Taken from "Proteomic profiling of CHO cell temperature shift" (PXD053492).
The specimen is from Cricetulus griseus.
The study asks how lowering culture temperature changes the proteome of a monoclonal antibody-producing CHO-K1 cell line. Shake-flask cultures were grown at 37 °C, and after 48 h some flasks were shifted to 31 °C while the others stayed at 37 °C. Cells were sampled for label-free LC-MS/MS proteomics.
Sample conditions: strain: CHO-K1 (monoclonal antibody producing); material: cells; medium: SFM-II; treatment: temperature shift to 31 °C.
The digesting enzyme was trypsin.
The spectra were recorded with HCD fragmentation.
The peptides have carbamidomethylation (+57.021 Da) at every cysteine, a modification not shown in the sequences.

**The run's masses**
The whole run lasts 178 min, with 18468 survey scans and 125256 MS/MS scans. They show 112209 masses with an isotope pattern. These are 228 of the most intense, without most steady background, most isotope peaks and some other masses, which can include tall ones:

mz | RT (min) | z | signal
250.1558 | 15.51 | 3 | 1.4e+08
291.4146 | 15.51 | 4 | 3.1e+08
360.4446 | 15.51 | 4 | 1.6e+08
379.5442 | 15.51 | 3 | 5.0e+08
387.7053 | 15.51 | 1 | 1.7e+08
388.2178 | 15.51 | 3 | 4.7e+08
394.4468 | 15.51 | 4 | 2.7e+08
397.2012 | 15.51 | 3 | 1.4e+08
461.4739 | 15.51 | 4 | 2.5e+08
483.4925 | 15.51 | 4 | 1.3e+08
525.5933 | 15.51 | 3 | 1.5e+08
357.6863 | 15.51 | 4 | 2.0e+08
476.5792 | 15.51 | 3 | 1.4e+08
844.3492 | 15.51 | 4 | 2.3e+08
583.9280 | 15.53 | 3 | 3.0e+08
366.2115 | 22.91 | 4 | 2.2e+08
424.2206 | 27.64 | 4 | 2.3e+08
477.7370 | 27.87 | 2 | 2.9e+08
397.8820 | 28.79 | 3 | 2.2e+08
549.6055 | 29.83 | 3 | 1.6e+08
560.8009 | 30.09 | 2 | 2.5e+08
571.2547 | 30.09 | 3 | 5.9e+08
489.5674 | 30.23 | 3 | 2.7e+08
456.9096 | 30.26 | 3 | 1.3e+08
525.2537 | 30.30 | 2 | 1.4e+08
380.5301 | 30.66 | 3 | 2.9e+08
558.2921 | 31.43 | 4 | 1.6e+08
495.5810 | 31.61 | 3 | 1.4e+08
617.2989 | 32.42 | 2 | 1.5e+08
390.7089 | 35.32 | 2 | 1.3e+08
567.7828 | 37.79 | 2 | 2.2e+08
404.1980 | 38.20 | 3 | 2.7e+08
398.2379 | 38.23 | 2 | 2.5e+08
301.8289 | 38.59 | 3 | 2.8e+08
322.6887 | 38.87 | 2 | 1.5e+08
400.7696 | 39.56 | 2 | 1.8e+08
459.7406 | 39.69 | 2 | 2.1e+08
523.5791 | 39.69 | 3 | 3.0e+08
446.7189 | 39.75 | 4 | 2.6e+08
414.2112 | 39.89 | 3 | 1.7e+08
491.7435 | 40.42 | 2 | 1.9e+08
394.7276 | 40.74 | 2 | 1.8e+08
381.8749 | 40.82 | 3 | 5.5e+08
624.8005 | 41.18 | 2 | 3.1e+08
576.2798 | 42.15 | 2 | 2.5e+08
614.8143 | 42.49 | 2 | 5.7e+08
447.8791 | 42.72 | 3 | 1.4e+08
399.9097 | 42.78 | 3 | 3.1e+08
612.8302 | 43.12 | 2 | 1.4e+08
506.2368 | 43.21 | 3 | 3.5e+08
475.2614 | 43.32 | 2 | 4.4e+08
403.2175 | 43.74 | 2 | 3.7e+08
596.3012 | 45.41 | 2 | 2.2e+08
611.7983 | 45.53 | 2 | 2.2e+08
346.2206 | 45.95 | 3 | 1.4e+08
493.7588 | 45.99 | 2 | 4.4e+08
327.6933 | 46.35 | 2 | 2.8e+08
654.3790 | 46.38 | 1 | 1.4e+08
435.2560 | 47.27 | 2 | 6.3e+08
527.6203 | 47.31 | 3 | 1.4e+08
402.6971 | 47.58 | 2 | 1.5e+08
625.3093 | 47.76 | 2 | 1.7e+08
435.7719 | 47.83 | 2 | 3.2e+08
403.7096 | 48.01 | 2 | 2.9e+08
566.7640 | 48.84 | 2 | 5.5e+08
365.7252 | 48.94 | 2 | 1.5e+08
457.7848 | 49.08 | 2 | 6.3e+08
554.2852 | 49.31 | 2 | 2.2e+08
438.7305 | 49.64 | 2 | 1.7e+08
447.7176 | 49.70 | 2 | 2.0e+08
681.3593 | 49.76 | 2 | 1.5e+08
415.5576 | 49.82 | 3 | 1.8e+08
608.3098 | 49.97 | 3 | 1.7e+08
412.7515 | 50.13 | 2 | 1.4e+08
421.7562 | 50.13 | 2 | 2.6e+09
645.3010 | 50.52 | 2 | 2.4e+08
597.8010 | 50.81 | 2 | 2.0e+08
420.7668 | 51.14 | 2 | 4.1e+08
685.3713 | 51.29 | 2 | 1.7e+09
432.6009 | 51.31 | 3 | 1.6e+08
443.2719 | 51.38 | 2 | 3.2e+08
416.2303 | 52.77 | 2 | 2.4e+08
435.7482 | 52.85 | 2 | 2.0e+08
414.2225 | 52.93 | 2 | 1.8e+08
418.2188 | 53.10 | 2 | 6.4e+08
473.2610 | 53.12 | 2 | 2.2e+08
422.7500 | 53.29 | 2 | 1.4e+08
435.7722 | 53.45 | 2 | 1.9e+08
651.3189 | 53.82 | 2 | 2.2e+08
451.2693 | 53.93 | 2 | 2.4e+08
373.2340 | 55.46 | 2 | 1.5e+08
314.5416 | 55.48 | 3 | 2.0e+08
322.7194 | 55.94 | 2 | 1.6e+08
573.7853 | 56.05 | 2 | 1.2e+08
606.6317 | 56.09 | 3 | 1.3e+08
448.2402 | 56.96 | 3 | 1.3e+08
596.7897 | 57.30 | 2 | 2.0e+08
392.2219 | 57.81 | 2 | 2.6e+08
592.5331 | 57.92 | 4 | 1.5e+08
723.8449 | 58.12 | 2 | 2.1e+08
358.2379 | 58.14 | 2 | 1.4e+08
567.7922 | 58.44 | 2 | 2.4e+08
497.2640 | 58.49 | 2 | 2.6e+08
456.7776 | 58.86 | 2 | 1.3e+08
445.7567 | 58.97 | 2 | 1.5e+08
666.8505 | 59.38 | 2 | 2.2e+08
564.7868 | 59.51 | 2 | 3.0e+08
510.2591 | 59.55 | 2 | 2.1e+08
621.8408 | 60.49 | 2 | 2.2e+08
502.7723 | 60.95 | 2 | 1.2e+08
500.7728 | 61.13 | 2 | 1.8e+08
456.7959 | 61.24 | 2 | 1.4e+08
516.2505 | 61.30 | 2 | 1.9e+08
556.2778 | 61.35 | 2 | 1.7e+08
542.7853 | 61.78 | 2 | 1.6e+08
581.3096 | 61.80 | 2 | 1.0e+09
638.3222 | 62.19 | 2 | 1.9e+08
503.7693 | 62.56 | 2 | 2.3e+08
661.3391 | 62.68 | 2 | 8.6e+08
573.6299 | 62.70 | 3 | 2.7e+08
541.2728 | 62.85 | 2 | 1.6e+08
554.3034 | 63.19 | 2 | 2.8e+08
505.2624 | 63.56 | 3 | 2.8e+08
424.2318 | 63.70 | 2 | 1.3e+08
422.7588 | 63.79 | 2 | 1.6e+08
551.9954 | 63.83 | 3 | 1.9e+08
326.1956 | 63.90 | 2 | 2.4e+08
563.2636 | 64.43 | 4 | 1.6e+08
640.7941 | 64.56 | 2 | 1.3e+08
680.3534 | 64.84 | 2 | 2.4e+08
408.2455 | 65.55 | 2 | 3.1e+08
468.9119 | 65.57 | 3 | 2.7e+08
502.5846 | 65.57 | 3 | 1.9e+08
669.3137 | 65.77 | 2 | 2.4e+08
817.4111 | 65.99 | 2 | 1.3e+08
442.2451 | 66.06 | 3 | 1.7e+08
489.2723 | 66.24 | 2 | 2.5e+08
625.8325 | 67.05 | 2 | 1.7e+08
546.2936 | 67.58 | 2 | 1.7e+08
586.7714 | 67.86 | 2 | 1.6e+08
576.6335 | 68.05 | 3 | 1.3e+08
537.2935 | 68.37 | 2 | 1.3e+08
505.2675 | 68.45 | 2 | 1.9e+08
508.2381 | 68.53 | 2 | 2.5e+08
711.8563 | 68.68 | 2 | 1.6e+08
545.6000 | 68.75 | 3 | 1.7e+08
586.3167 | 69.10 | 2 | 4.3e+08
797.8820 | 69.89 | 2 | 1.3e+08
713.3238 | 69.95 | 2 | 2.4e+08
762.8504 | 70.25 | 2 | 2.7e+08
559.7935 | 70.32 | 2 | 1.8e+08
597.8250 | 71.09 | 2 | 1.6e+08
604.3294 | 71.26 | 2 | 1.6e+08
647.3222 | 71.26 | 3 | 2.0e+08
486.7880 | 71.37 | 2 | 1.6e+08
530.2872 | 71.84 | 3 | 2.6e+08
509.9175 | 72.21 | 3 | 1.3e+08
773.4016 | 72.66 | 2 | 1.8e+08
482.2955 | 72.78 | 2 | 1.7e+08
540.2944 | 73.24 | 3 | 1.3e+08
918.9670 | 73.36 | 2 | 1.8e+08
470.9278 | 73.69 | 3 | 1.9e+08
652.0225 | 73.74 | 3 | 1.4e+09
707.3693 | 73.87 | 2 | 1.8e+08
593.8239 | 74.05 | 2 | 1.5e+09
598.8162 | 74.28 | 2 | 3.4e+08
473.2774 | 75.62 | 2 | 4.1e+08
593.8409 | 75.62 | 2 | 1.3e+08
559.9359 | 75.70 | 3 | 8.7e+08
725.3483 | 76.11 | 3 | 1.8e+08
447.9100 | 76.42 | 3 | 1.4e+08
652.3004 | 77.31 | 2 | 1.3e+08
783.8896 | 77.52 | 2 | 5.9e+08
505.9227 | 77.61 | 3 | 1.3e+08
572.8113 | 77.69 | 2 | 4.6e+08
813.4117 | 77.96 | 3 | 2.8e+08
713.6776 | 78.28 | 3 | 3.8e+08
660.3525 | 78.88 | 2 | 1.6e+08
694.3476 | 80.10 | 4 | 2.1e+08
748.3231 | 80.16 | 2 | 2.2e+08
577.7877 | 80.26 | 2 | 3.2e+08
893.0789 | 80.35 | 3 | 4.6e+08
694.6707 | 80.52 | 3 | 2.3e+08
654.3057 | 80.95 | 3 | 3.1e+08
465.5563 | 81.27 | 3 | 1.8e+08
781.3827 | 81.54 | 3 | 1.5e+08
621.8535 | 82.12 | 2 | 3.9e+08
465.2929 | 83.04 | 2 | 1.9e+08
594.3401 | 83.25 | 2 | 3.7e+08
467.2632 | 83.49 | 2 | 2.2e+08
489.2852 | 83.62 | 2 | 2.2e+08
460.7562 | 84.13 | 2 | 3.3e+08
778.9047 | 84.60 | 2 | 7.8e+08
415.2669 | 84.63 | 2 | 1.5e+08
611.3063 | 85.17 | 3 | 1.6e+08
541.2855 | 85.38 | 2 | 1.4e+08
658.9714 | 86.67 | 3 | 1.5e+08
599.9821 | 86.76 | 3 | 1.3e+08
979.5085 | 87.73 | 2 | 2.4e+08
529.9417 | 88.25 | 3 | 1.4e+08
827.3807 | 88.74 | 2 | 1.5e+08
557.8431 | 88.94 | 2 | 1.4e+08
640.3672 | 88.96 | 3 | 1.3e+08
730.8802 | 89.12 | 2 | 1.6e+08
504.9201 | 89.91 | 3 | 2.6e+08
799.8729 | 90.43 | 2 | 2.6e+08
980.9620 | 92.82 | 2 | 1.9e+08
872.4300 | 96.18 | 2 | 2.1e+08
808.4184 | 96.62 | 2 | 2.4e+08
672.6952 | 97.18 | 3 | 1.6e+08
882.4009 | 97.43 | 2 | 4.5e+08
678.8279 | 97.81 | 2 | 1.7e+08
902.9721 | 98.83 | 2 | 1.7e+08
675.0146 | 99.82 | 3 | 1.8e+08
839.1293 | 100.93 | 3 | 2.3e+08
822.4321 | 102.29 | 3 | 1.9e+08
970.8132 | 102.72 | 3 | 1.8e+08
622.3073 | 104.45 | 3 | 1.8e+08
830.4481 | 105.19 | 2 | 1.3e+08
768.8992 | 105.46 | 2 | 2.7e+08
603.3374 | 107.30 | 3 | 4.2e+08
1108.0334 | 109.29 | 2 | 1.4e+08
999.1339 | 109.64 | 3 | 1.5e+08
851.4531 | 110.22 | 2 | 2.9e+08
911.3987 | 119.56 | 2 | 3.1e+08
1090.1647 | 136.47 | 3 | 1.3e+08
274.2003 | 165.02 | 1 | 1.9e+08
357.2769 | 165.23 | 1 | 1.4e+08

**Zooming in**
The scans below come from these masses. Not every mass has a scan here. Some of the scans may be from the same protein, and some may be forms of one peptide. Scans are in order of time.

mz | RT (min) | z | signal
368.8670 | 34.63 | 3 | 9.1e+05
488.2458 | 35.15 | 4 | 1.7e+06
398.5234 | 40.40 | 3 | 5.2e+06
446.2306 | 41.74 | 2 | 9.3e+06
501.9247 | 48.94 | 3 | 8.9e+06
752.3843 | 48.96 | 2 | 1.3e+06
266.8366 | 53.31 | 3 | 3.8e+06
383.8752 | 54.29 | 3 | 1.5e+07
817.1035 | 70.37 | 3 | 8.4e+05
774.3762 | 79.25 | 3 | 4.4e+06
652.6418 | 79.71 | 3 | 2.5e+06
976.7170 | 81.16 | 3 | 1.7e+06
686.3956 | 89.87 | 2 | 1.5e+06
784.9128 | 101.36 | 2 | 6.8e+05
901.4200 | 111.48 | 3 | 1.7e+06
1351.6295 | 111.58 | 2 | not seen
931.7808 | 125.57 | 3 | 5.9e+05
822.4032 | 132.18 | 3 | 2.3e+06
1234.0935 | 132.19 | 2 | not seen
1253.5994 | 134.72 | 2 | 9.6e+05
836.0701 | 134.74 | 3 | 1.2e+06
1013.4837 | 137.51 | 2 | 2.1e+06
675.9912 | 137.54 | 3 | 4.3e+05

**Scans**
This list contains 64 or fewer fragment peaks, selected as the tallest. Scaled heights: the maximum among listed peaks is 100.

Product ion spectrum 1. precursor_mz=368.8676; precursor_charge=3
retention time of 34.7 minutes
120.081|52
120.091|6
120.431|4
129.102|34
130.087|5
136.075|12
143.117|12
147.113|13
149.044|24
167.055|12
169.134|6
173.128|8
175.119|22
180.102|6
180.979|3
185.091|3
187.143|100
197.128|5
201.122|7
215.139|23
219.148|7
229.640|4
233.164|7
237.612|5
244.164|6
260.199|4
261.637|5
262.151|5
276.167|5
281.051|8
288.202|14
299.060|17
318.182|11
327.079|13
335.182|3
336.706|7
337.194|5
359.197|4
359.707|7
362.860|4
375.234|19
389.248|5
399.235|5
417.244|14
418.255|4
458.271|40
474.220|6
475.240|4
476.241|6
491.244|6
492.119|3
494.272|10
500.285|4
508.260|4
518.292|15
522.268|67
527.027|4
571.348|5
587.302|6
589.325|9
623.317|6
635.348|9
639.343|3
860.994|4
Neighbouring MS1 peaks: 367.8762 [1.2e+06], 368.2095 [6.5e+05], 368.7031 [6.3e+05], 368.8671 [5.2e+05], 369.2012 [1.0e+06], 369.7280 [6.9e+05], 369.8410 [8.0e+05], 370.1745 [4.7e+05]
Match: TKEIDELTR
ID confidence: 90%
Source protein: Transforming acidic coiled-coil-containing protein 3 isoform X2 (Tacc3, A0A9J7EZ69)
Peak labels:
| m/z | ion |
|---|---|
| 175.119 | y1 +R |
| 276.167 | y2 +T |
| 389.248 | y3 +L |
| 518.292 | y4 +E |
| 359.197 | b3 +TKE |
| 180.102 | b3^2 |
| 587.302 | b5 +ID |
| 500.285 | y4-18 |
| 362.860 | p-18^3 |

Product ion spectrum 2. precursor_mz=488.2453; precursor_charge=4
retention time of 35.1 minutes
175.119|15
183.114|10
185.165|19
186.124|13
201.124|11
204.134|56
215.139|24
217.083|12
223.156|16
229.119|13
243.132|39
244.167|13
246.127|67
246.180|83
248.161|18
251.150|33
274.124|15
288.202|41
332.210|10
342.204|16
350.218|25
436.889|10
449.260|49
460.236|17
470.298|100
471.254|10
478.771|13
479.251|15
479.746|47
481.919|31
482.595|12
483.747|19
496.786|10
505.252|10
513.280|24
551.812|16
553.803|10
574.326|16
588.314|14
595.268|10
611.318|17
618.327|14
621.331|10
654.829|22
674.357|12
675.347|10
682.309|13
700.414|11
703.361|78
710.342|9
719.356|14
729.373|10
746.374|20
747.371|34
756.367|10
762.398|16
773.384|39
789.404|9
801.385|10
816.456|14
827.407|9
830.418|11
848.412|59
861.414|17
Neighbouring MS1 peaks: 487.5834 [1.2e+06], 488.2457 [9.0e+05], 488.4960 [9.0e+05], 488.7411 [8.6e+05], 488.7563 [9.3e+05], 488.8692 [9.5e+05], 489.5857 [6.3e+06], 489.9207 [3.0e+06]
Match: HLVYESDKNKDEMLTK
ID confidence: 99%
Source protein: Reticulocalbin-1 (Rcn1, A0A9J7JZG4)
Peak labels:
| m/z | ion |
|---|---|
| 248.161 | y2 +TK |
| 621.331 | y5 +EML |
| 553.803 | y9^2 |
| 611.318 | y10^2 +D |
| 654.829 | y11^2 +S |
| 436.889 | y11^3 |
| 719.356 | y12^2 +E |
| 251.150 | b2 +HL |
| 350.218 | b3 +V |
| 513.280 | b4 +Y |
| 710.342 | y12-18^2 |
| 332.210 | b3-18 |
| 223.156 | a2 |
| 483.747 | p-18^4 |

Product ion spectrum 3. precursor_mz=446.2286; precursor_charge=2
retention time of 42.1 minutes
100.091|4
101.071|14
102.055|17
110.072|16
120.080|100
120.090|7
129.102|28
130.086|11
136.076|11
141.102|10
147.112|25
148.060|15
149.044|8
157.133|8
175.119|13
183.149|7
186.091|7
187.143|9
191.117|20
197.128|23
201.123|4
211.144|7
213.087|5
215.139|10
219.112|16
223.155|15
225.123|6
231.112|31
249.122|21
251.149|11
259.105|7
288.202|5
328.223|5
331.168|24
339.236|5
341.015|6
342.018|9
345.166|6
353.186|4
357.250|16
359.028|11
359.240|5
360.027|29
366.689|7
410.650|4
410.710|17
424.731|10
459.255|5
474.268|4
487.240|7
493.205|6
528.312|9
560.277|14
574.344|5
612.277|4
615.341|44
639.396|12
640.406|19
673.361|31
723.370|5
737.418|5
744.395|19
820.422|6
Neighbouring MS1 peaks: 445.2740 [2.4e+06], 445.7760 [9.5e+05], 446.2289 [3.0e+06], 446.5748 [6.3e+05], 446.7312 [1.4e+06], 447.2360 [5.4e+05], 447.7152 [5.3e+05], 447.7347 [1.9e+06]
Match: unassigned

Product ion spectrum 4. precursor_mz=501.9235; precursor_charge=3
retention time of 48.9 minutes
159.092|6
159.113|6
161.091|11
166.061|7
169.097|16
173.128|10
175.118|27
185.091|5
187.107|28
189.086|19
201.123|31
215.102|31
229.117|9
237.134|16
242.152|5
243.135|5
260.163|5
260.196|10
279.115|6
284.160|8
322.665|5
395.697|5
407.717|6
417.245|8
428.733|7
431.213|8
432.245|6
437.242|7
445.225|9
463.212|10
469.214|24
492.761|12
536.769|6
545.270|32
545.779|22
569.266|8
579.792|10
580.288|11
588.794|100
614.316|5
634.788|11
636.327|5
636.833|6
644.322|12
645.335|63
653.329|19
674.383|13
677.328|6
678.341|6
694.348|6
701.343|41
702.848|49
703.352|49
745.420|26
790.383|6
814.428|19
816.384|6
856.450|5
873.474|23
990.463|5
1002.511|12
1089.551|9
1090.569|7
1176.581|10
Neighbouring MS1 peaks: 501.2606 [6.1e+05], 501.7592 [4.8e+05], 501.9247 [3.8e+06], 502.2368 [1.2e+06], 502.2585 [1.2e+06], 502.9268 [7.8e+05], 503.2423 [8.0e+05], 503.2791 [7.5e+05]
Match: VDLSSEQAEKLER
ID confidence: 99%
Source protein: LOW QUALITY PROTEIN: protein FAM98B isoform X2 (Fam98b, A0A9J7JLZ0)
Peak labels:
| m/z | ion |
|---|---|
| 175.118 | y1 +R |
| 417.245 | y3 +LE |
| 674.383 | y5 +EK |
| 745.420 | y6 +A |
| 873.474 | y7 +Q |
| 437.242 | y7^2 |
| 1002.511 | y8 +E |
| 1089.551 | y9 +S |
| 545.270 | y9^2 |
| 1176.581 | y10 +S |
| 588.794 | y10^2 |
| 645.335 | y11^2 +L |
| 702.848 | y12^2 +D |
| 215.102 | b2 +VD |
| 856.450 | y7-17 |
| 428.733 | y7-17^2 |
| 492.761 | y8-18^2 |
| 536.769 | y9-17^2 |
| 579.792 | y10-18^2 |
| 580.288 | y10-17^2 |
| 636.327 | y11-18^2 |
| 187.107 | a2 |
| 173.128 | int(LS-28) |
| 201.123 | int(LS) |
| 229.117 | int(DL) |
| 243.135 | int(LE) |
| 636.833 | y11-18^2 iso1 |
| 703.352 | y12^2 iso1 |

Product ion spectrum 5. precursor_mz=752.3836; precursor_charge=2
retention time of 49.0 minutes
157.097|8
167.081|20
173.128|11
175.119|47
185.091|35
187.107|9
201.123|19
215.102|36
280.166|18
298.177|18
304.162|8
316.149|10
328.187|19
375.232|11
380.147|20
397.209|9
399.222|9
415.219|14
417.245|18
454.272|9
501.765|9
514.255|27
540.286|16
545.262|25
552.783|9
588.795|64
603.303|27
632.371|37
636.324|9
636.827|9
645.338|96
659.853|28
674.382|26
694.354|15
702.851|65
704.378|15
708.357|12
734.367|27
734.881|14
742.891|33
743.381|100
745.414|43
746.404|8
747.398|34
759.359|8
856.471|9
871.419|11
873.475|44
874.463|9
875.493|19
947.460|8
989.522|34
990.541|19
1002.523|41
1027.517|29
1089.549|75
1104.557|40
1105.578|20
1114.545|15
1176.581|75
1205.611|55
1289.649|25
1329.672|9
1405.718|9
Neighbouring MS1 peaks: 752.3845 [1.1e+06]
Same neutral mass as scan 4, at another charge and at about the same time. Shared peaks include that scan's y6, y7, y8, y9, y10, y10^2, y11^2 and y12^2.
Match: VDLSSEQAEKLER
ID confidence: 99%
Source protein: LOW QUALITY PROTEIN: protein FAM98B isoform X2 (Fam98b, A0A9J7JLZ0)
Peak labels:
| m/z | ion |
|---|---|
| 175.119 | y1 +R |
| 304.162 | y2 +E |
| 417.245 | y3 +L |
| 674.382 | y5 +EK |
| 745.414 | y6 +A |
| 873.475 | y7 +Q |
| 1002.523 | y8 +E |
| 501.765 | y8^2 |
| 1089.549 | y9 +S |
| 1176.581 | y10 +S |
| 588.795 | y10^2 |
| 645.338 | y11^2 +L |
| 702.851 | y12^2 +D |
| 215.102 | b2 +VD |
| 328.187 | b3 +L |
| 415.219 | b4 +S |
| 759.359 | b7 +SEQ |
| 636.324 | y11-18^2 |
| 636.827 | y11-17^2 |
| 397.209 | b4-18 |
| 187.107 | a2 |
| 743.381 | p-18^2 |
| 173.128 | int(LS-28) |
| 201.123 | int(LS) |
| 316.149 | int(DLS) |

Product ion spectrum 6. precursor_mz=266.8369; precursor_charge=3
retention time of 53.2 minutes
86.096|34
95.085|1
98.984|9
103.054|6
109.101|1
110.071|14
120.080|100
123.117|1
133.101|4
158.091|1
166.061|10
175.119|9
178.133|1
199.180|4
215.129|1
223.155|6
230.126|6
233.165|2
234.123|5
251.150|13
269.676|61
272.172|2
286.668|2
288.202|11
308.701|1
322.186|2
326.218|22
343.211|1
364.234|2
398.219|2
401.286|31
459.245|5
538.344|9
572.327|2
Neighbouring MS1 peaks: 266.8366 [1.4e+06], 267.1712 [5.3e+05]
Match: (+42.01)-RAAGILR
ID confidence: 85%
Source protein: 3-methyl-2-oxobutanoate dehydrogenase (2-methylpropanoyl-transferring) (Bckdhb, A0A9J7FSM8)
Peak labels:
| m/z | ion |
|---|---|
| 175.119 | y1 +R |
| 288.202 | y2 +L |
| 401.286 | y3 +I |
| 398.219 | b4 |
| 158.091 | y1-17 |
| 86.096 | Imm-L/I |

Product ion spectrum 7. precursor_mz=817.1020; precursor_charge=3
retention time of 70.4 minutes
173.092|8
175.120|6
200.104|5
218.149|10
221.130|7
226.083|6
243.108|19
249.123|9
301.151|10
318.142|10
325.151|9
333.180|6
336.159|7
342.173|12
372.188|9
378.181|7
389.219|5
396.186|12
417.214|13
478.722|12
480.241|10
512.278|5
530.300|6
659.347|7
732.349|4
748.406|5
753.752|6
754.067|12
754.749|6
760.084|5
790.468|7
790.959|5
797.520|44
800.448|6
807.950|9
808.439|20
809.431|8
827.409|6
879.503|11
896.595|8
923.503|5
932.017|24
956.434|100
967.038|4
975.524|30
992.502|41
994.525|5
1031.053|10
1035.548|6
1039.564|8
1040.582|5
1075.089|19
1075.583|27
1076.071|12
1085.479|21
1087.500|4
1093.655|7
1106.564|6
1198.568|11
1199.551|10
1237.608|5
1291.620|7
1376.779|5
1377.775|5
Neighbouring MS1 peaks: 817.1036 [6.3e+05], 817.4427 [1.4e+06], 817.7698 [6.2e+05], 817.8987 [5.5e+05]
Match: TAQAQSPADHSTETKVPISLVLR
ID confidence: 90%
Source protein: Serine/threonine-protein kinase OSR1 (Oxsr1, A0A8C2QJ34)
Peak labels:
| m/z | ion |
|---|---|
| 175.120 | y1 +R |
| 797.520 | y7 |
| 896.595 | y8 +V |
| 790.468 | y14^2 |
| 932.017 | y17^2 +PAD |
| 975.524 | y18^2 +S |
| 1039.564 | y19^2 +Q |
| 1075.089 | y20^2 +A |
| 173.092 | b2 +TA |
| 301.151 | b3 +Q |
| 372.188 | b4 +A |
| 923.503 | y17-17^2 |
| 967.038 | y18-17^2 |
| 1031.053 | y19-17^2 |
| 1075.583 | y20^2 iso1 |

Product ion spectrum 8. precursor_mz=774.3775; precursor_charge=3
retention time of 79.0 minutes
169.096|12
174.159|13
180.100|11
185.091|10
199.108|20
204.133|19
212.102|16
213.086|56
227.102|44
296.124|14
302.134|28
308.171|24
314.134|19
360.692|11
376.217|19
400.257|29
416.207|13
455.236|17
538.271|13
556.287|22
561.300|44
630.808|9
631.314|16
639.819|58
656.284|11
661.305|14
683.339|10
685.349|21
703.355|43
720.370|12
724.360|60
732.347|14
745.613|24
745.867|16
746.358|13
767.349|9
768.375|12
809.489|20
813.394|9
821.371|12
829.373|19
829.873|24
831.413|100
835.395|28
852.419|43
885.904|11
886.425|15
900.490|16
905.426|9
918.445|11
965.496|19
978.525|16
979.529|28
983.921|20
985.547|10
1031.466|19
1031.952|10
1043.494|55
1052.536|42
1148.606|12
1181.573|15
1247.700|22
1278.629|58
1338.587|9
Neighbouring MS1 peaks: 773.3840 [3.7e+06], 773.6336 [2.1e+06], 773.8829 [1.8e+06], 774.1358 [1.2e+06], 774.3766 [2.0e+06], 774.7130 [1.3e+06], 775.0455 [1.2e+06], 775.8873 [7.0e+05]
Match: VAHFTFQPDPESLQYGQTQK
ID confidence: 99%
Source protein: 3-methyl-2-oxobutanoate dehydrogenase (2-methylpropanoyl-transferring) (Bckdhb, A0A9J7FSM8)
Peak labels:
| m/z | ion |
|---|---|
| 376.217 | y3 +TQK |
| 561.300 | y5 +GQ |
| 724.360 | y6 +Y |
| 852.419 | y7 +Q |
| 965.496 | y8 +L |
| 1052.536 | y9 +S |
| 1181.573 | y10 +E |
| 1278.629 | y11 +P |
| 639.819 | y11^2 |
| 308.171 | b3 +VAH |
| 455.236 | b4 +F |
| 556.287 | b5 +T |
| 703.355 | b6 +F |
| 831.413 | b7 +Q |
| 416.207 | b7^2 |
| 1043.494 | b9 +PD |
| 180.100 | y3-17^2 |
| 835.395 | y7-17 |
| 630.808 | y11-18^2 |
| 538.271 | b5-18 |
| 685.349 | b6-18 |
| 768.375 | p-18^3 |
| 185.091 | int(PD-28) |
| 199.108 | int(PE-28) |
| 213.086 | int(PD) |
| 227.102 | int(PE) |
| 296.124 | int(PES-18) |
| 314.134 | int(PES) |

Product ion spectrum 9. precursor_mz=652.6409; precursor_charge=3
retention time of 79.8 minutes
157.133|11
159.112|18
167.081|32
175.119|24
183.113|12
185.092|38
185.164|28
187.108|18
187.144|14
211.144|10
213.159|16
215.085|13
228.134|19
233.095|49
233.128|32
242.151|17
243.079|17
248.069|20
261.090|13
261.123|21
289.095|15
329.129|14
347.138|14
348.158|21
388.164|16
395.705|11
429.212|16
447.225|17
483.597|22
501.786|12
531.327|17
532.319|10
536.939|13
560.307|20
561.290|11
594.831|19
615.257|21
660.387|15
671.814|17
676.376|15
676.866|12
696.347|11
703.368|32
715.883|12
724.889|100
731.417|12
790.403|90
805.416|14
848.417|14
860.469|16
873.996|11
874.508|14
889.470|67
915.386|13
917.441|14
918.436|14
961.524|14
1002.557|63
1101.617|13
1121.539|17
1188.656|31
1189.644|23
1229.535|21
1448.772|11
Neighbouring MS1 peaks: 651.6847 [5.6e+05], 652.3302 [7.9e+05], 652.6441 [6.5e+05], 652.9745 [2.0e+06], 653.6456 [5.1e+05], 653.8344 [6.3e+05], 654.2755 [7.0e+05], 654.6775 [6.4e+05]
Match: EMSCPYSVLVSGDIKDR
ID confidence: 99%
Source protein: LOW QUALITY PROTEIN: protein FAM98B isoform X2 (Fam98b, A0A9J7JLZ0)
Peak labels:
| m/z | ion |
|---|---|
| 175.119 | y1 +R |
| 531.327 | y4 +IKD |
| 703.368 | y6 +GD |
| 790.403 | y7 +S |
| 395.705 | y7^2 |
| 889.470 | y8 +V |
| 1002.557 | y9 +L |
| 501.786 | y9^2 |
| 1101.617 | y10 +V |
| 1188.656 | y11 +S |
| 594.831 | y11^2 |
| 1448.772 | y13 +PY |
| 724.889 | y13^2 |
| 536.939 | y14^3 +C |
| 848.417 | y15^2 +S |
| 261.090 | b2 +EM |
| 715.883 | y13-18^2 |
| 243.079 | b2-18 |
| 233.095 | a2 |
| 159.112 | int(SV-28) |
| 185.164 | int(VL-28) |
| 187.108 | int(SV) |
| 213.159 | int(VL) |
| 233.128 | int(PY-28) |
| 248.069 | int(SC) |
| 261.123 | int(PY) |
| 447.225 | int(PYSV) |
| 560.307 | int(PYSVL) |
Likely interfering peptide: AICTEAGLMALR/2 at m/z 653.34, with y6 660.387, y7 731.417, y8 860.469, y10 1121.539

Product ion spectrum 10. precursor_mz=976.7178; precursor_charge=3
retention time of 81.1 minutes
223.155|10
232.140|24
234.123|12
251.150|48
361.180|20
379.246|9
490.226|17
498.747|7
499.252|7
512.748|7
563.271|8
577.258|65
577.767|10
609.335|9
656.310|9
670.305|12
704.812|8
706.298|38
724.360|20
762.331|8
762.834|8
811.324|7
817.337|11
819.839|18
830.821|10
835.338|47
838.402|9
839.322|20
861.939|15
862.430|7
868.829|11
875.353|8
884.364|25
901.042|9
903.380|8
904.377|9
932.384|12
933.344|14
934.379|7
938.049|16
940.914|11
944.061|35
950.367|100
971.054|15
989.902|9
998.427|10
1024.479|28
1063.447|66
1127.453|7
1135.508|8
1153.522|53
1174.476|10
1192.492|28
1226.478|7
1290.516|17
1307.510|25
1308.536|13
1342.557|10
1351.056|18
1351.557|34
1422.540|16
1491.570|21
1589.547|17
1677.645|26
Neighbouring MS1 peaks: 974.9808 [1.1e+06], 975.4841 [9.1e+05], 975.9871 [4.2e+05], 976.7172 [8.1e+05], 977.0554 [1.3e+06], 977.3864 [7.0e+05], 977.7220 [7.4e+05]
Match: LHKTEDGGWEWS(+79.97)DDELDEESEEGR
ID confidence: 99%
Source protein: Serine/threonine-protein kinase OSR1 (Oxsr1, A0A8C2QJ34)
Peak labels:
| m/z | ion |
|---|---|
| 232.140 | y2 +GR |
| 361.180 | y3 +E |
| 490.226 | y4 +E |
| 577.258 | y5 +S |
| 706.298 | y6 +E |
| 835.338 | y7 +E |
| 950.367 | y8 +D |
| 1063.447 | y9 +L |
| 1192.492 | y10 +E |
| 1307.510 | y11 +D |
| 1422.540 | y12 +D |
| 1589.547 | y13 +S(+79.97) |
| 251.150 | b2 +LH |
| 379.246 | b3 +K |
| 609.335 | b5 +TE |
| 724.360 | b6 +D |
| 838.402 | b8 +GG |
| 1024.479 | b9 +W |
| 512.748 | b9^2 |
| 1153.522 | b10 +E |
| 670.305 | b11^2 +W |
| 811.324 | b13^2 +S(+79.97)D |
| 868.829 | b14^2 +D |
| 933.344 | b15^2 +E |
| 989.902 | b16^2 +L |
| 817.337 | y7-18 |
| 1174.476 | y10-18 |
| 1290.516 | y11-17 |
| 1491.570 | y13-98 |
| 1677.645 | y14-98 |
| 839.322 | y14-98^2 |
| 1226.478 | y21-98^2 |
| 1135.508 | b10-18 |
| 704.812 | b12-98^2 |
| 762.331 | b13-98^2 |
| 819.839 | b14-98^2 |
| 884.364 | b15-98^2 |
| 940.914 | b16-98^2 |
| 998.427 | b17-98^2 |
| 1127.453 | b19-98^2 |
| 223.155 | a2 |
| 944.061 | p-98^3 |
| 971.054 | p-17^3 |
| 762.834 | b13-98^2 iso1 |

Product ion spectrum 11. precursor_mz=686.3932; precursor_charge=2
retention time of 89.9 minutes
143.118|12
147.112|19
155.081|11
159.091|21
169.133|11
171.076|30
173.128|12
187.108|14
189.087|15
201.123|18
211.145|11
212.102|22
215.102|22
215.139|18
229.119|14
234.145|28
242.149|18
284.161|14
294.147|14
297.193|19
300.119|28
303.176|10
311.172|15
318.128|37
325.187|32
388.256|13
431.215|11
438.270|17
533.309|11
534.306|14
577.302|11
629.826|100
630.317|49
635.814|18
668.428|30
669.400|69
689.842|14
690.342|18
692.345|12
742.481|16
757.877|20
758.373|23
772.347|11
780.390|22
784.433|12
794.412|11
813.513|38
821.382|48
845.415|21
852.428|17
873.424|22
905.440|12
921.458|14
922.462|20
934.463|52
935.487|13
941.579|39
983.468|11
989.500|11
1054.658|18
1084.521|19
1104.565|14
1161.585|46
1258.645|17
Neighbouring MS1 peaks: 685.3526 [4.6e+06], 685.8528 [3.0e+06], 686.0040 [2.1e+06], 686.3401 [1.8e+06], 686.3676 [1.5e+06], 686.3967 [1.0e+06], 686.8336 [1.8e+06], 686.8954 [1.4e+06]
Match: STELQALQILQK
ID confidence: 99%
Source protein: LOW QUALITY PROTEIN: protein FAM98B isoform X2 (Fam98b, A0A9J7JLZ0)
Peak labels:
| m/z | ion |
|---|---|
| 147.112 | y1 +K |
| 388.256 | y3 +LQ |
| 742.481 | y6 +LQI |
| 813.513 | y7 +A |
| 941.579 | y8 +Q |
| 1054.658 | y9 +L |
| 189.087 | b2 +ST |
| 318.128 | b3 +E |
| 431.215 | b4 +L |
| 630.317 | b6 +QA |
| 171.076 | b2-18 |
| 300.119 | b3-18 |

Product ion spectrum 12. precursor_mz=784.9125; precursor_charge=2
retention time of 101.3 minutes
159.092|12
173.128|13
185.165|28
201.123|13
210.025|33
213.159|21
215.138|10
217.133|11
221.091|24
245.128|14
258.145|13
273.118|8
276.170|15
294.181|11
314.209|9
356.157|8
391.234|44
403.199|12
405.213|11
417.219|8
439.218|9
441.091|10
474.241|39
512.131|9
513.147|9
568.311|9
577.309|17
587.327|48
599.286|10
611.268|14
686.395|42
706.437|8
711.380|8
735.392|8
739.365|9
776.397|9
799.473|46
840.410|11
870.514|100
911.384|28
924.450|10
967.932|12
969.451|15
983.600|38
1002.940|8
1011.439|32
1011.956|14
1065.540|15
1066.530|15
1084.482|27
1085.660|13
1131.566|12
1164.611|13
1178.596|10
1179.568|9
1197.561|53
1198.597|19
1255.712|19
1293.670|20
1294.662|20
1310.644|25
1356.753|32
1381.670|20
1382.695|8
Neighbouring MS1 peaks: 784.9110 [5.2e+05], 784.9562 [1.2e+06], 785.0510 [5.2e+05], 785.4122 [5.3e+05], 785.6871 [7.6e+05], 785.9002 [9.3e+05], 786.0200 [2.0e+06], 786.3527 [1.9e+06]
Match: FKEVNNFLWPFK
ID confidence: 99%
Source protein: Large ribosomal subunit protein uL30 (Rpl7, A0A8C2QMC9)
Peak labels:
| m/z | ion |
|---|---|
| 294.181 | y2 +FK |
| 391.234 | y3 +P |
| 577.309 | y4 +W |
| 1065.540 | y8 |
| 1164.611 | y9 +V |
| 1293.670 | y10 +E |
| 711.380 | y11^2 +K |
| 276.170 | b2 +FK |
| 405.213 | b3 +E |
| 1178.596 | b9 |
| 776.397 | p-17^2 |
| 159.092 | Imm-W |
| 1294.662 | y10 iso1 |
Likely interfering peptide: VLTGNTIALVLGGGGAR/2 at m/z 784.96, with b2 213.159, b3 314.209, y5 417.219, y6 474.241, y7 587.327, y8 686.395, y9 799.473, y10 870.514, y11 983.600, y14 1255.712, y15 1356.753

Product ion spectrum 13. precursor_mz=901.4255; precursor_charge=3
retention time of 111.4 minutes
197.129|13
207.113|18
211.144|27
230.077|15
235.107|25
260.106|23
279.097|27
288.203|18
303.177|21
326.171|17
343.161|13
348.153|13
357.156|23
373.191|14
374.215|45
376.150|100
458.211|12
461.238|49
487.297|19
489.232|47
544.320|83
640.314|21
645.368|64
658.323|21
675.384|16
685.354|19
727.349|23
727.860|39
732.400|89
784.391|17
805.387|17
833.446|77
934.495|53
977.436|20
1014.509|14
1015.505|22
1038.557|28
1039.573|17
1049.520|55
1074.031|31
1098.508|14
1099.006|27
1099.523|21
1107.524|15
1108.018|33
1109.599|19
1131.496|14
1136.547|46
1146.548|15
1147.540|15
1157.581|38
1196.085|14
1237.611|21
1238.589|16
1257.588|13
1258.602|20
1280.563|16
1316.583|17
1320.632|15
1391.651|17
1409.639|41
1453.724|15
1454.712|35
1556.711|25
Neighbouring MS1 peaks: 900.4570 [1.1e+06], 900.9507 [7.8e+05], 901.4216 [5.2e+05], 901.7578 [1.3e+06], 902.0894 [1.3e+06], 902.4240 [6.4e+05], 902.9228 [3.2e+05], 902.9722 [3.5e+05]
Match: YDPIPVCTSLFGDTSDTTSTGLAQR
ID confidence: 99%
Source protein: Proteasome (prosome, macropain) assembly chaperone 4 (Psmg4, G3GZ09)
Peak labels:
| m/z | ion |
|---|---|
| 303.177 | y2 +QR |
| 374.215 | y3 +A |
| 487.297 | y4 +L |
| 544.320 | y5 +G |
| 645.368 | y6 +T |
| 732.400 | y7 +S |
| 833.446 | y8 +T |
| 934.495 | y9 +T |
| 1049.520 | y10 +D |
| 1136.547 | y11 +S |
| 1237.611 | y12 +T |
| 1409.639 | y14 +GD |
| 1556.711 | y15 +F |
| 1107.524 | y21^2 |
| 279.097 | b2 +YD |
| 376.150 | b3 +P |
| 489.232 | b4 +I |
| 685.354 | b6 +PV |
| 1146.548 | b10 |
| 1391.651 | y14-18 |
| 1098.508 | y21-18^2 |
| 1099.006 | y21-17^2 |
| 348.153 | a3 |
| 461.238 | a4 |
| 197.129 | int(PV) |
| 211.144 | int(PI) |
| 260.106 | int(VC) |
| 326.171 | int(DPI) |
| 357.156 | int(PVC) |
| 658.323 | int(PVCTSL) |
| 1108.018 | y21^2 iso1 |

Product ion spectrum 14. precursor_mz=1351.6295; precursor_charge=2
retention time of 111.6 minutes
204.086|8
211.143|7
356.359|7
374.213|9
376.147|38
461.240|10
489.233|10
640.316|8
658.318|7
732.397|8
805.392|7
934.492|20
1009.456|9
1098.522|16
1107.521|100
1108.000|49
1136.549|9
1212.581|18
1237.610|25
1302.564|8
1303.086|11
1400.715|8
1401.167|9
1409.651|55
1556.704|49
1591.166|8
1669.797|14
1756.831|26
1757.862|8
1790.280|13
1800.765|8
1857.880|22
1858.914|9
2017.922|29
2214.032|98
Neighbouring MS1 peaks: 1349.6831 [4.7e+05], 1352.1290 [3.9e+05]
The same neutral mass as scan 13, at another charge and at about the same time. The peaks in common include that scan's y3, y7, y9, y11, y12, y14, y15 and y21^2.
Match: YDPIPVCTSLFGDTSDTTSTGLAQR
ID confidence: 99%
Source protein: Proteasome (prosome, macropain) assembly chaperone 4 (Psmg4, G3GZ09)
Peak labels:
| m/z | ion |
|---|---|
| 374.213 | y3 +AQR |
| 732.397 | y7 |
| 934.492 | y9 +TT |
| 1136.549 | y11 +SD |
| 1237.610 | y12 +T |
| 1409.651 | y14 +GD |
| 1556.704 | y15 +F |
| 1669.797 | y16 +L |
| 1756.831 | y17 +S |
| 1857.880 | y18 +T |
| 2017.922 | y19 +C |
| 1009.456 | y19^2 |
| 2214.032 | y21 +PV |
| 1107.521 | y21^2 |
| 1212.581 | y23^2 +PI |
| 376.147 | b3 +YDP |
| 489.233 | b4 +I |
| 1098.522 | y21-18^2 |
| 461.240 | a4 |
| 211.143 | int(PI) |
| 658.318 | int(PVCTSL) |

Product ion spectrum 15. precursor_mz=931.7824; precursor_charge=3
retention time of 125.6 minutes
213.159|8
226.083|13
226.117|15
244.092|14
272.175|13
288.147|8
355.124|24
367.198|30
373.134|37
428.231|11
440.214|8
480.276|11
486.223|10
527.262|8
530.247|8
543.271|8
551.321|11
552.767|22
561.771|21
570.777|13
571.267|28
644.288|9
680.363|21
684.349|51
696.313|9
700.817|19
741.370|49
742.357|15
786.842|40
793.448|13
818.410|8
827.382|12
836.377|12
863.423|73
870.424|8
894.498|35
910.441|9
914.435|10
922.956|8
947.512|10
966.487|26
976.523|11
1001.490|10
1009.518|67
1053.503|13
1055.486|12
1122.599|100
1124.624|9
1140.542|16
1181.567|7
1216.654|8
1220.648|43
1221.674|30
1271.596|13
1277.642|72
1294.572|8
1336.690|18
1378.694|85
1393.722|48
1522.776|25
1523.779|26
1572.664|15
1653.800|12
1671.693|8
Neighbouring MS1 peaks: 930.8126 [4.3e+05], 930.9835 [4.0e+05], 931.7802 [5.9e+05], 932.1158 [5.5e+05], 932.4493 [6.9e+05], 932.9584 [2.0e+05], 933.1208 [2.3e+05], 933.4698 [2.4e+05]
Match: MRGPELGPQSSMEGDVLDTLEALGYK
ID confidence: 99%
Source protein: LOW QUALITY PROTEIN: protein FAM98B isoform X2 (Fam98b, A0A9J7JLZ0)
Peak labels:
| m/z | ion |
|---|---|
| 367.198 | y3 +GYK |
| 480.276 | y4 +L |
| 551.321 | y5 +A |
| 680.363 | y6 +E |
| 793.448 | y7 +L |
| 894.498 | y8 +T |
| 1009.518 | y9 +D |
| 1122.599 | y10 +L |
| 1221.674 | y11 +V |
| 1336.690 | y12 +D |
| 1393.722 | y13 +G |
| 1522.776 | y14 +E |
| 1653.800 | y15 +M |
| 914.435 | y17^2 +SS |
| 1055.486 | y20^2 +GPQ |
| 288.147 | b2 +MR |
| 571.267 | b5 +GPE |
| 684.349 | b6 +L |
| 741.370 | b7 +G |
| 966.487 | b9 +PQ |
| 1053.503 | b10 +S |
| 527.262 | b10^2 |
| 1140.542 | b11 +S |
| 570.777 | b11^2 |
| 1271.596 | b12 +M |
| 700.817 | b13^2 +E |
| 1572.664 | b15 +GD |
| 786.842 | b15^2 |
| 836.377 | b16^2 +V |
| 818.410 | y15-18^2 |
| 561.771 | b11-18^2 |
| 827.382 | b16-18^2 |
| 543.271 | a5 |
| 213.159 | int(VL) |
| 226.117 | int(PQ) |
| 1523.779 | y14 iso1 |
Likely interfering peptide: ENEITGPFLPFLDESR/2 at m/z 932.45, with b2 244.092, b3 373.134, b4 486.223, b6 644.288, y7 863.423, b9 1001.490, y12 1378.694

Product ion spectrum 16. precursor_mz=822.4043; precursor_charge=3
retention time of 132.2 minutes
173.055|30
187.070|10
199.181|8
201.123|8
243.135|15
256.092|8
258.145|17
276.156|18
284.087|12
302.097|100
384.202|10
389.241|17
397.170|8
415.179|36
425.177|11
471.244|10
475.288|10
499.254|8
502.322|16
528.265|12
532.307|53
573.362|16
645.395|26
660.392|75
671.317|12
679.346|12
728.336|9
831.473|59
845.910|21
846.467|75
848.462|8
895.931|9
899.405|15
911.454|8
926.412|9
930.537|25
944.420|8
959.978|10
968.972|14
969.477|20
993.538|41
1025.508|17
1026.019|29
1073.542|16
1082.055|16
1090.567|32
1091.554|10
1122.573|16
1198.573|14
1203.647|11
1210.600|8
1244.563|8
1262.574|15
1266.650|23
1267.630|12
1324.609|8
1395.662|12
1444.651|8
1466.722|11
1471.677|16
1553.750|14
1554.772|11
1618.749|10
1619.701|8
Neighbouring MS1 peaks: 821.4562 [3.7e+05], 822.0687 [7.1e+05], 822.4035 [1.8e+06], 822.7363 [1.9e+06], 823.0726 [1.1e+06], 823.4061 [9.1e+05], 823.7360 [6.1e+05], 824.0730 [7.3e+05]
Match: AAEGGLSSPEFSELCVWLGSQIK
ID confidence: 90%
Source protein: LOW QUALITY PROTEIN: protein FAM98B isoform X2 (Fam98b, A0A9J7JLZ0)
Peak labels:
| m/z | ion |
|---|---|
| 475.288 | y4 |
| 532.307 | y5 +G |
| 645.395 | y6 +L |
| 831.473 | y7 +W |
| 930.537 | y8 +V |
| 1090.567 | y9 +C |
| 1203.647 | y10 +L |
| 499.254 | b6 |
| 899.405 | b10 |
| 1262.574 | b13 +FSE |
| 258.145 | y5-17^2 |
| 1073.542 | y9-17 |
| 1244.563 | b13-18 |

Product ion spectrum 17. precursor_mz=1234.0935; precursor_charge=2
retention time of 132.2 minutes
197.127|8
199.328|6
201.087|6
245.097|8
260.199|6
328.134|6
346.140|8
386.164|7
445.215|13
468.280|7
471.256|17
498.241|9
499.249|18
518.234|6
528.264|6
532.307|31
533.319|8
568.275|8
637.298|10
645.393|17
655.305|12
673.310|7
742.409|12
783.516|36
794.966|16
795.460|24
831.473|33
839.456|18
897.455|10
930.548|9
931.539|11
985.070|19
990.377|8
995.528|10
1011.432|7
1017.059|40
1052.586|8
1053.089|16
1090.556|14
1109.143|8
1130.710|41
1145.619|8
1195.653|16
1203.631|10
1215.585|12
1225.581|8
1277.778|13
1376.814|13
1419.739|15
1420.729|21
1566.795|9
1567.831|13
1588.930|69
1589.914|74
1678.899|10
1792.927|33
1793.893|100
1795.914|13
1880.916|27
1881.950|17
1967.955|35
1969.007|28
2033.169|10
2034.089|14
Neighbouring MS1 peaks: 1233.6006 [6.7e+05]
Match: AAEGGLSSPEFSELCVWLGSQIK via the M+2 peak
ID confidence: 90%
Source protein: LOW QUALITY PROTEIN: protein FAM98B isoform X2 (Fam98b, A0A9J7JLZ0)
Peak labels:
| m/z | ion |
|---|---|
| 260.199 | y2 +IK |
| 532.307 | y5 +GSQ |
| 645.393 | y6 +L |
| 831.473 | y7 +W |
| 930.548 | y8 +V |
| 1090.556 | y9 +C |
| 1419.739 | y12 +SEL |
| 1566.795 | y13 +F |
| 1792.927 | y15 +PE |
| 386.164 | b5 |
| 499.249 | b6 +L |
| 673.310 | b8 +SS |
| 568.275 | b7-18 |
| 655.305 | b8-18 |
| 471.256 | a6 |

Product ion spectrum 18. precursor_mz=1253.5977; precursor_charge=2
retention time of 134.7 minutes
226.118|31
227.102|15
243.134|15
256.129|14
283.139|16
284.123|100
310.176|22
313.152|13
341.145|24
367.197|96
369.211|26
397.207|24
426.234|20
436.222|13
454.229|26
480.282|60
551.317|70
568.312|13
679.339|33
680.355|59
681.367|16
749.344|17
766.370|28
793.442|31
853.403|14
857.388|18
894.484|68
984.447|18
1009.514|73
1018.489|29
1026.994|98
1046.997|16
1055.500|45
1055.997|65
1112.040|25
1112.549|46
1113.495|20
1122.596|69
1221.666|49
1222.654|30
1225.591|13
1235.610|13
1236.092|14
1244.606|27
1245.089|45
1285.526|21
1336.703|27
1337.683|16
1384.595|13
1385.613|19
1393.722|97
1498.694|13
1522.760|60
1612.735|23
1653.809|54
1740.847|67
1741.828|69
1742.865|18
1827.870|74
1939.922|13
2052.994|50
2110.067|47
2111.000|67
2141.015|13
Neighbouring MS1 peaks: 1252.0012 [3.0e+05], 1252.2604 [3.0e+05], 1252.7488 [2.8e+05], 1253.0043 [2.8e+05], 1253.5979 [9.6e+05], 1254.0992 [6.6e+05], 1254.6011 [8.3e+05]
Against scan 15, this peptide measures about 287.14 Da lighter. Recurring here: scan 15's y9, y10, y11, y12, y13, y14, y15 and y20^2. Shifted by that mass: that scan's b5 to 284.123 (b3 here), b6 to 397.207 (b4 here), b7 to 454.229 (b5 here), b9 to 679.339 (b7 here), b10 to 766.370 (b8 here).
Match: GPELGPQSSMEGDVLDTLEALGYK
ID confidence: 99%
Source protein: LOW QUALITY PROTEIN: protein FAM98B isoform X2 (Fam98b, A0A9J7JLZ0)
Peak labels:
| m/z | ion |
|---|---|
| 310.176 | y2 +YK |
| 367.197 | y3 +G |
| 480.282 | y4 +L |
| 551.317 | y5 +A |
| 680.355 | y6 +E |
| 793.442 | y7 +L |
| 894.484 | y8 +T |
| 1009.514 | y9 +D |
| 1122.596 | y10 +L |
| 1221.666 | y11 +V |
| 1336.703 | y12 +D |
| 1393.722 | y13 +G |
| 1522.760 | y14 +E |
| 1653.809 | y15 +M |
| 1740.847 | y16 +S |
| 1827.870 | y17 +S |
| 2052.994 | y19 +PQ |
| 1026.994 | y19^2 |
| 1055.500 | y20^2 +G |
| 1112.040 | y21^2 +L |
| 284.123 | b3 +GPE |
| 397.207 | b4 +L |
| 454.229 | b5 +G |
| 679.339 | b7 +PQ |
| 766.370 | b8 +S |
| 853.403 | b9 +S |
| 984.447 | b10 +M |
| 1113.495 | b11 +E |
| 1285.526 | b13 +GD |
| 1384.595 | b14 +V |
| 1612.735 | b16 +LD |
| 1018.489 | y19-17^2 |
| 1046.997 | y20-17^2 |
| 436.222 | b5-18 |
| 749.344 | b8-17 |
| 256.129 | a3 |
| 369.211 | a4 |
| 426.234 | a5 |
| 1244.606 | p-18^2 |
| 1245.089 | p-17^2 |
| 226.118 | int(PQ) |
| 227.102 | int(PE) |
| 243.134 | int(EL) |
| 283.139 | int(GPQ) |
| 313.152 | int(PQS) |
| 1055.997 | y20^2 iso1 |
| 1112.549 | y21^2 iso1 |

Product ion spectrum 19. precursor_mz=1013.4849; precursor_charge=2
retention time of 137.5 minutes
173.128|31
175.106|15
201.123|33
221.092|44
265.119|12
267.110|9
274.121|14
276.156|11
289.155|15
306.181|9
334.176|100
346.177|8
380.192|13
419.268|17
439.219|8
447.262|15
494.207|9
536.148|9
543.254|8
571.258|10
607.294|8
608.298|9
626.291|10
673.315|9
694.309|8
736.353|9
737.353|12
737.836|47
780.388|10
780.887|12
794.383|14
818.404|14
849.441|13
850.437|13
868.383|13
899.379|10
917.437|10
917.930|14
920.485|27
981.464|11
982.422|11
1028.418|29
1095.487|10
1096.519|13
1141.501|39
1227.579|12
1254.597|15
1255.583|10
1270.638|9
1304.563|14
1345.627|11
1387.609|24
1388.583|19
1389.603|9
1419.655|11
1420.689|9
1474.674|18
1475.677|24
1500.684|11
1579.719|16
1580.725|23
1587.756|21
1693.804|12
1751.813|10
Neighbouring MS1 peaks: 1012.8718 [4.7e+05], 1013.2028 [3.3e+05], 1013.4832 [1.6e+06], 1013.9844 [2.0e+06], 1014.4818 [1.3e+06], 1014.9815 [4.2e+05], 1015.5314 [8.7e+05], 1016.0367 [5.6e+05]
Match: YGIICMEDLIHEIYTVG
ID confidence: 99%
Source protein: Large ribosomal subunit protein uL30 (Rpl7, A0A8C2QMC9)
Peak labels:
| m/z | ion |
|---|---|
| 175.106 | y2 +VG |
| 276.156 | y3 +T |
| 439.219 | y4 +Y |
| 818.404 | y7 +HEI |
| 1579.719 | y13 |
| 221.092 | b2 +YG |
| 334.176 | b3 +I |
| 447.262 | b4 +I |
| 607.294 | b5 +C |
| 1095.487 | b9 |
| 1345.627 | b11 +IH |
| 673.315 | b11^2 |
| 1474.674 | b12 +E |
| 737.836 | b12^2 |
| 1587.756 | b13 +I |
| 794.383 | b13^2 |
| 1270.638 | y11-18 |
| 917.437 | b15-18^2 |
| 306.181 | a3 |
| 419.268 | a4 |
| 380.192 | int(IHE) |
| 536.148 | int(CMED) |
| 543.254 | int(HEIY) |
| 917.930 | b15-18^2 iso1 |
| 1475.677 | b12 iso1 |
| 1580.725 | y13 iso1 |

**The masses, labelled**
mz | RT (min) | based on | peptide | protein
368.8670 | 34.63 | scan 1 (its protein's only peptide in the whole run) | TKEIDELTR | Tacc3 (rests on one peptide)
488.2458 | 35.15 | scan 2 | HLVYESDKNKDEMLTK | Rcn1
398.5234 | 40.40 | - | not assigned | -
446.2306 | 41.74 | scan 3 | not assigned | -
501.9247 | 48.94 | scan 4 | VDLSSEQAEKLER | Fam98b
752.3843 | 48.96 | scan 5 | VDLSSEQAEKLER | Fam98b
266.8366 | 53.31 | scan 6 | (+42.01)-RAAGILR | Bckdhb
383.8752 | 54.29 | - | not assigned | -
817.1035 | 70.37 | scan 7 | TAQAQSPADHSTETKVPISLVLR | Oxsr1
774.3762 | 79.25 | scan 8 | VAHFTFQPDPESLQYGQTQK | Bckdhb
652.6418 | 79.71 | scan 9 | EMSCPYSVLVSGDIKDR | Fam98b
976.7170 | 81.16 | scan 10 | LHKTEDGGWEWS(+79.97)DDELDEESEEGR | Oxsr1
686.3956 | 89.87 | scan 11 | STELQALQILQK | Fam98b
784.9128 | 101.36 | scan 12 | FKEVNNFLWPFK | Rpl7
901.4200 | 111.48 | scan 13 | YDPIPVCTSLFGDTSDTTSTGLAQR | Psmg4
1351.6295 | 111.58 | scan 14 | YDPIPVCTSLFGDTSDTTSTGLAQR | Psmg4
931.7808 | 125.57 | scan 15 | MRGPELGPQSSMEGDVLDTLEALGYK | Fam98b
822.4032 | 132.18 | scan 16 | AAEGGLSSPEFSELCVWLGSQIK | Fam98b
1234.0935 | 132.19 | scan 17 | AAEGGLSSPEFSELCVWLGSQIK via the M+2 peak | Fam98b
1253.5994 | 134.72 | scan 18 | GPELGPQSSMEGDVLDTLEALGYK | Fam98b
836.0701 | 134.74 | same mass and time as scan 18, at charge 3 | GPELGPQSSMEGDVLDTLEALGYK | Fam98b
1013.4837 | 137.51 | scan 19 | YGIICMEDLIHEIYTVG | Rpl7
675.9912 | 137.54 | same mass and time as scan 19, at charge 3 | YGIICMEDLIHEIYTVG | Rpl7

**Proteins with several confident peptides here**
- Scans 4, 5, 9, 11, 15, 16, 17 and 18: 6 peptides of LOW QUALITY PROTEIN: protein FAM98B isoform X2 (Fam98b, A0A9J7JLZ0). These scans cover residues 1-26, 38-60, 90-106, 121-132 and 197-209 of its 428 residues.
- Scans 6 and 8: 2 peptides of 3-methyl-2-oxobutanoate dehydrogenase (2-methylpropanoyl-transferring) (Bckdhb, A0A9J7FSM8). These scans cover residues 7-13 and 49-68 of its 421 residues.
- Scans 7 and 10: 2 peptides of Serine/threonine-protein kinase OSR1 (Oxsr1, A0A8C2QJ34). These scans cover residues 328-351 and 417-439 of its 527 residues.
- Scans 12 and 19: 2 peptides of Large ribosomal subunit protein uL30 (Rpl7, A0A8C2QMC9). These scans cover residues 182-198 and 201-212 of its 248 residues.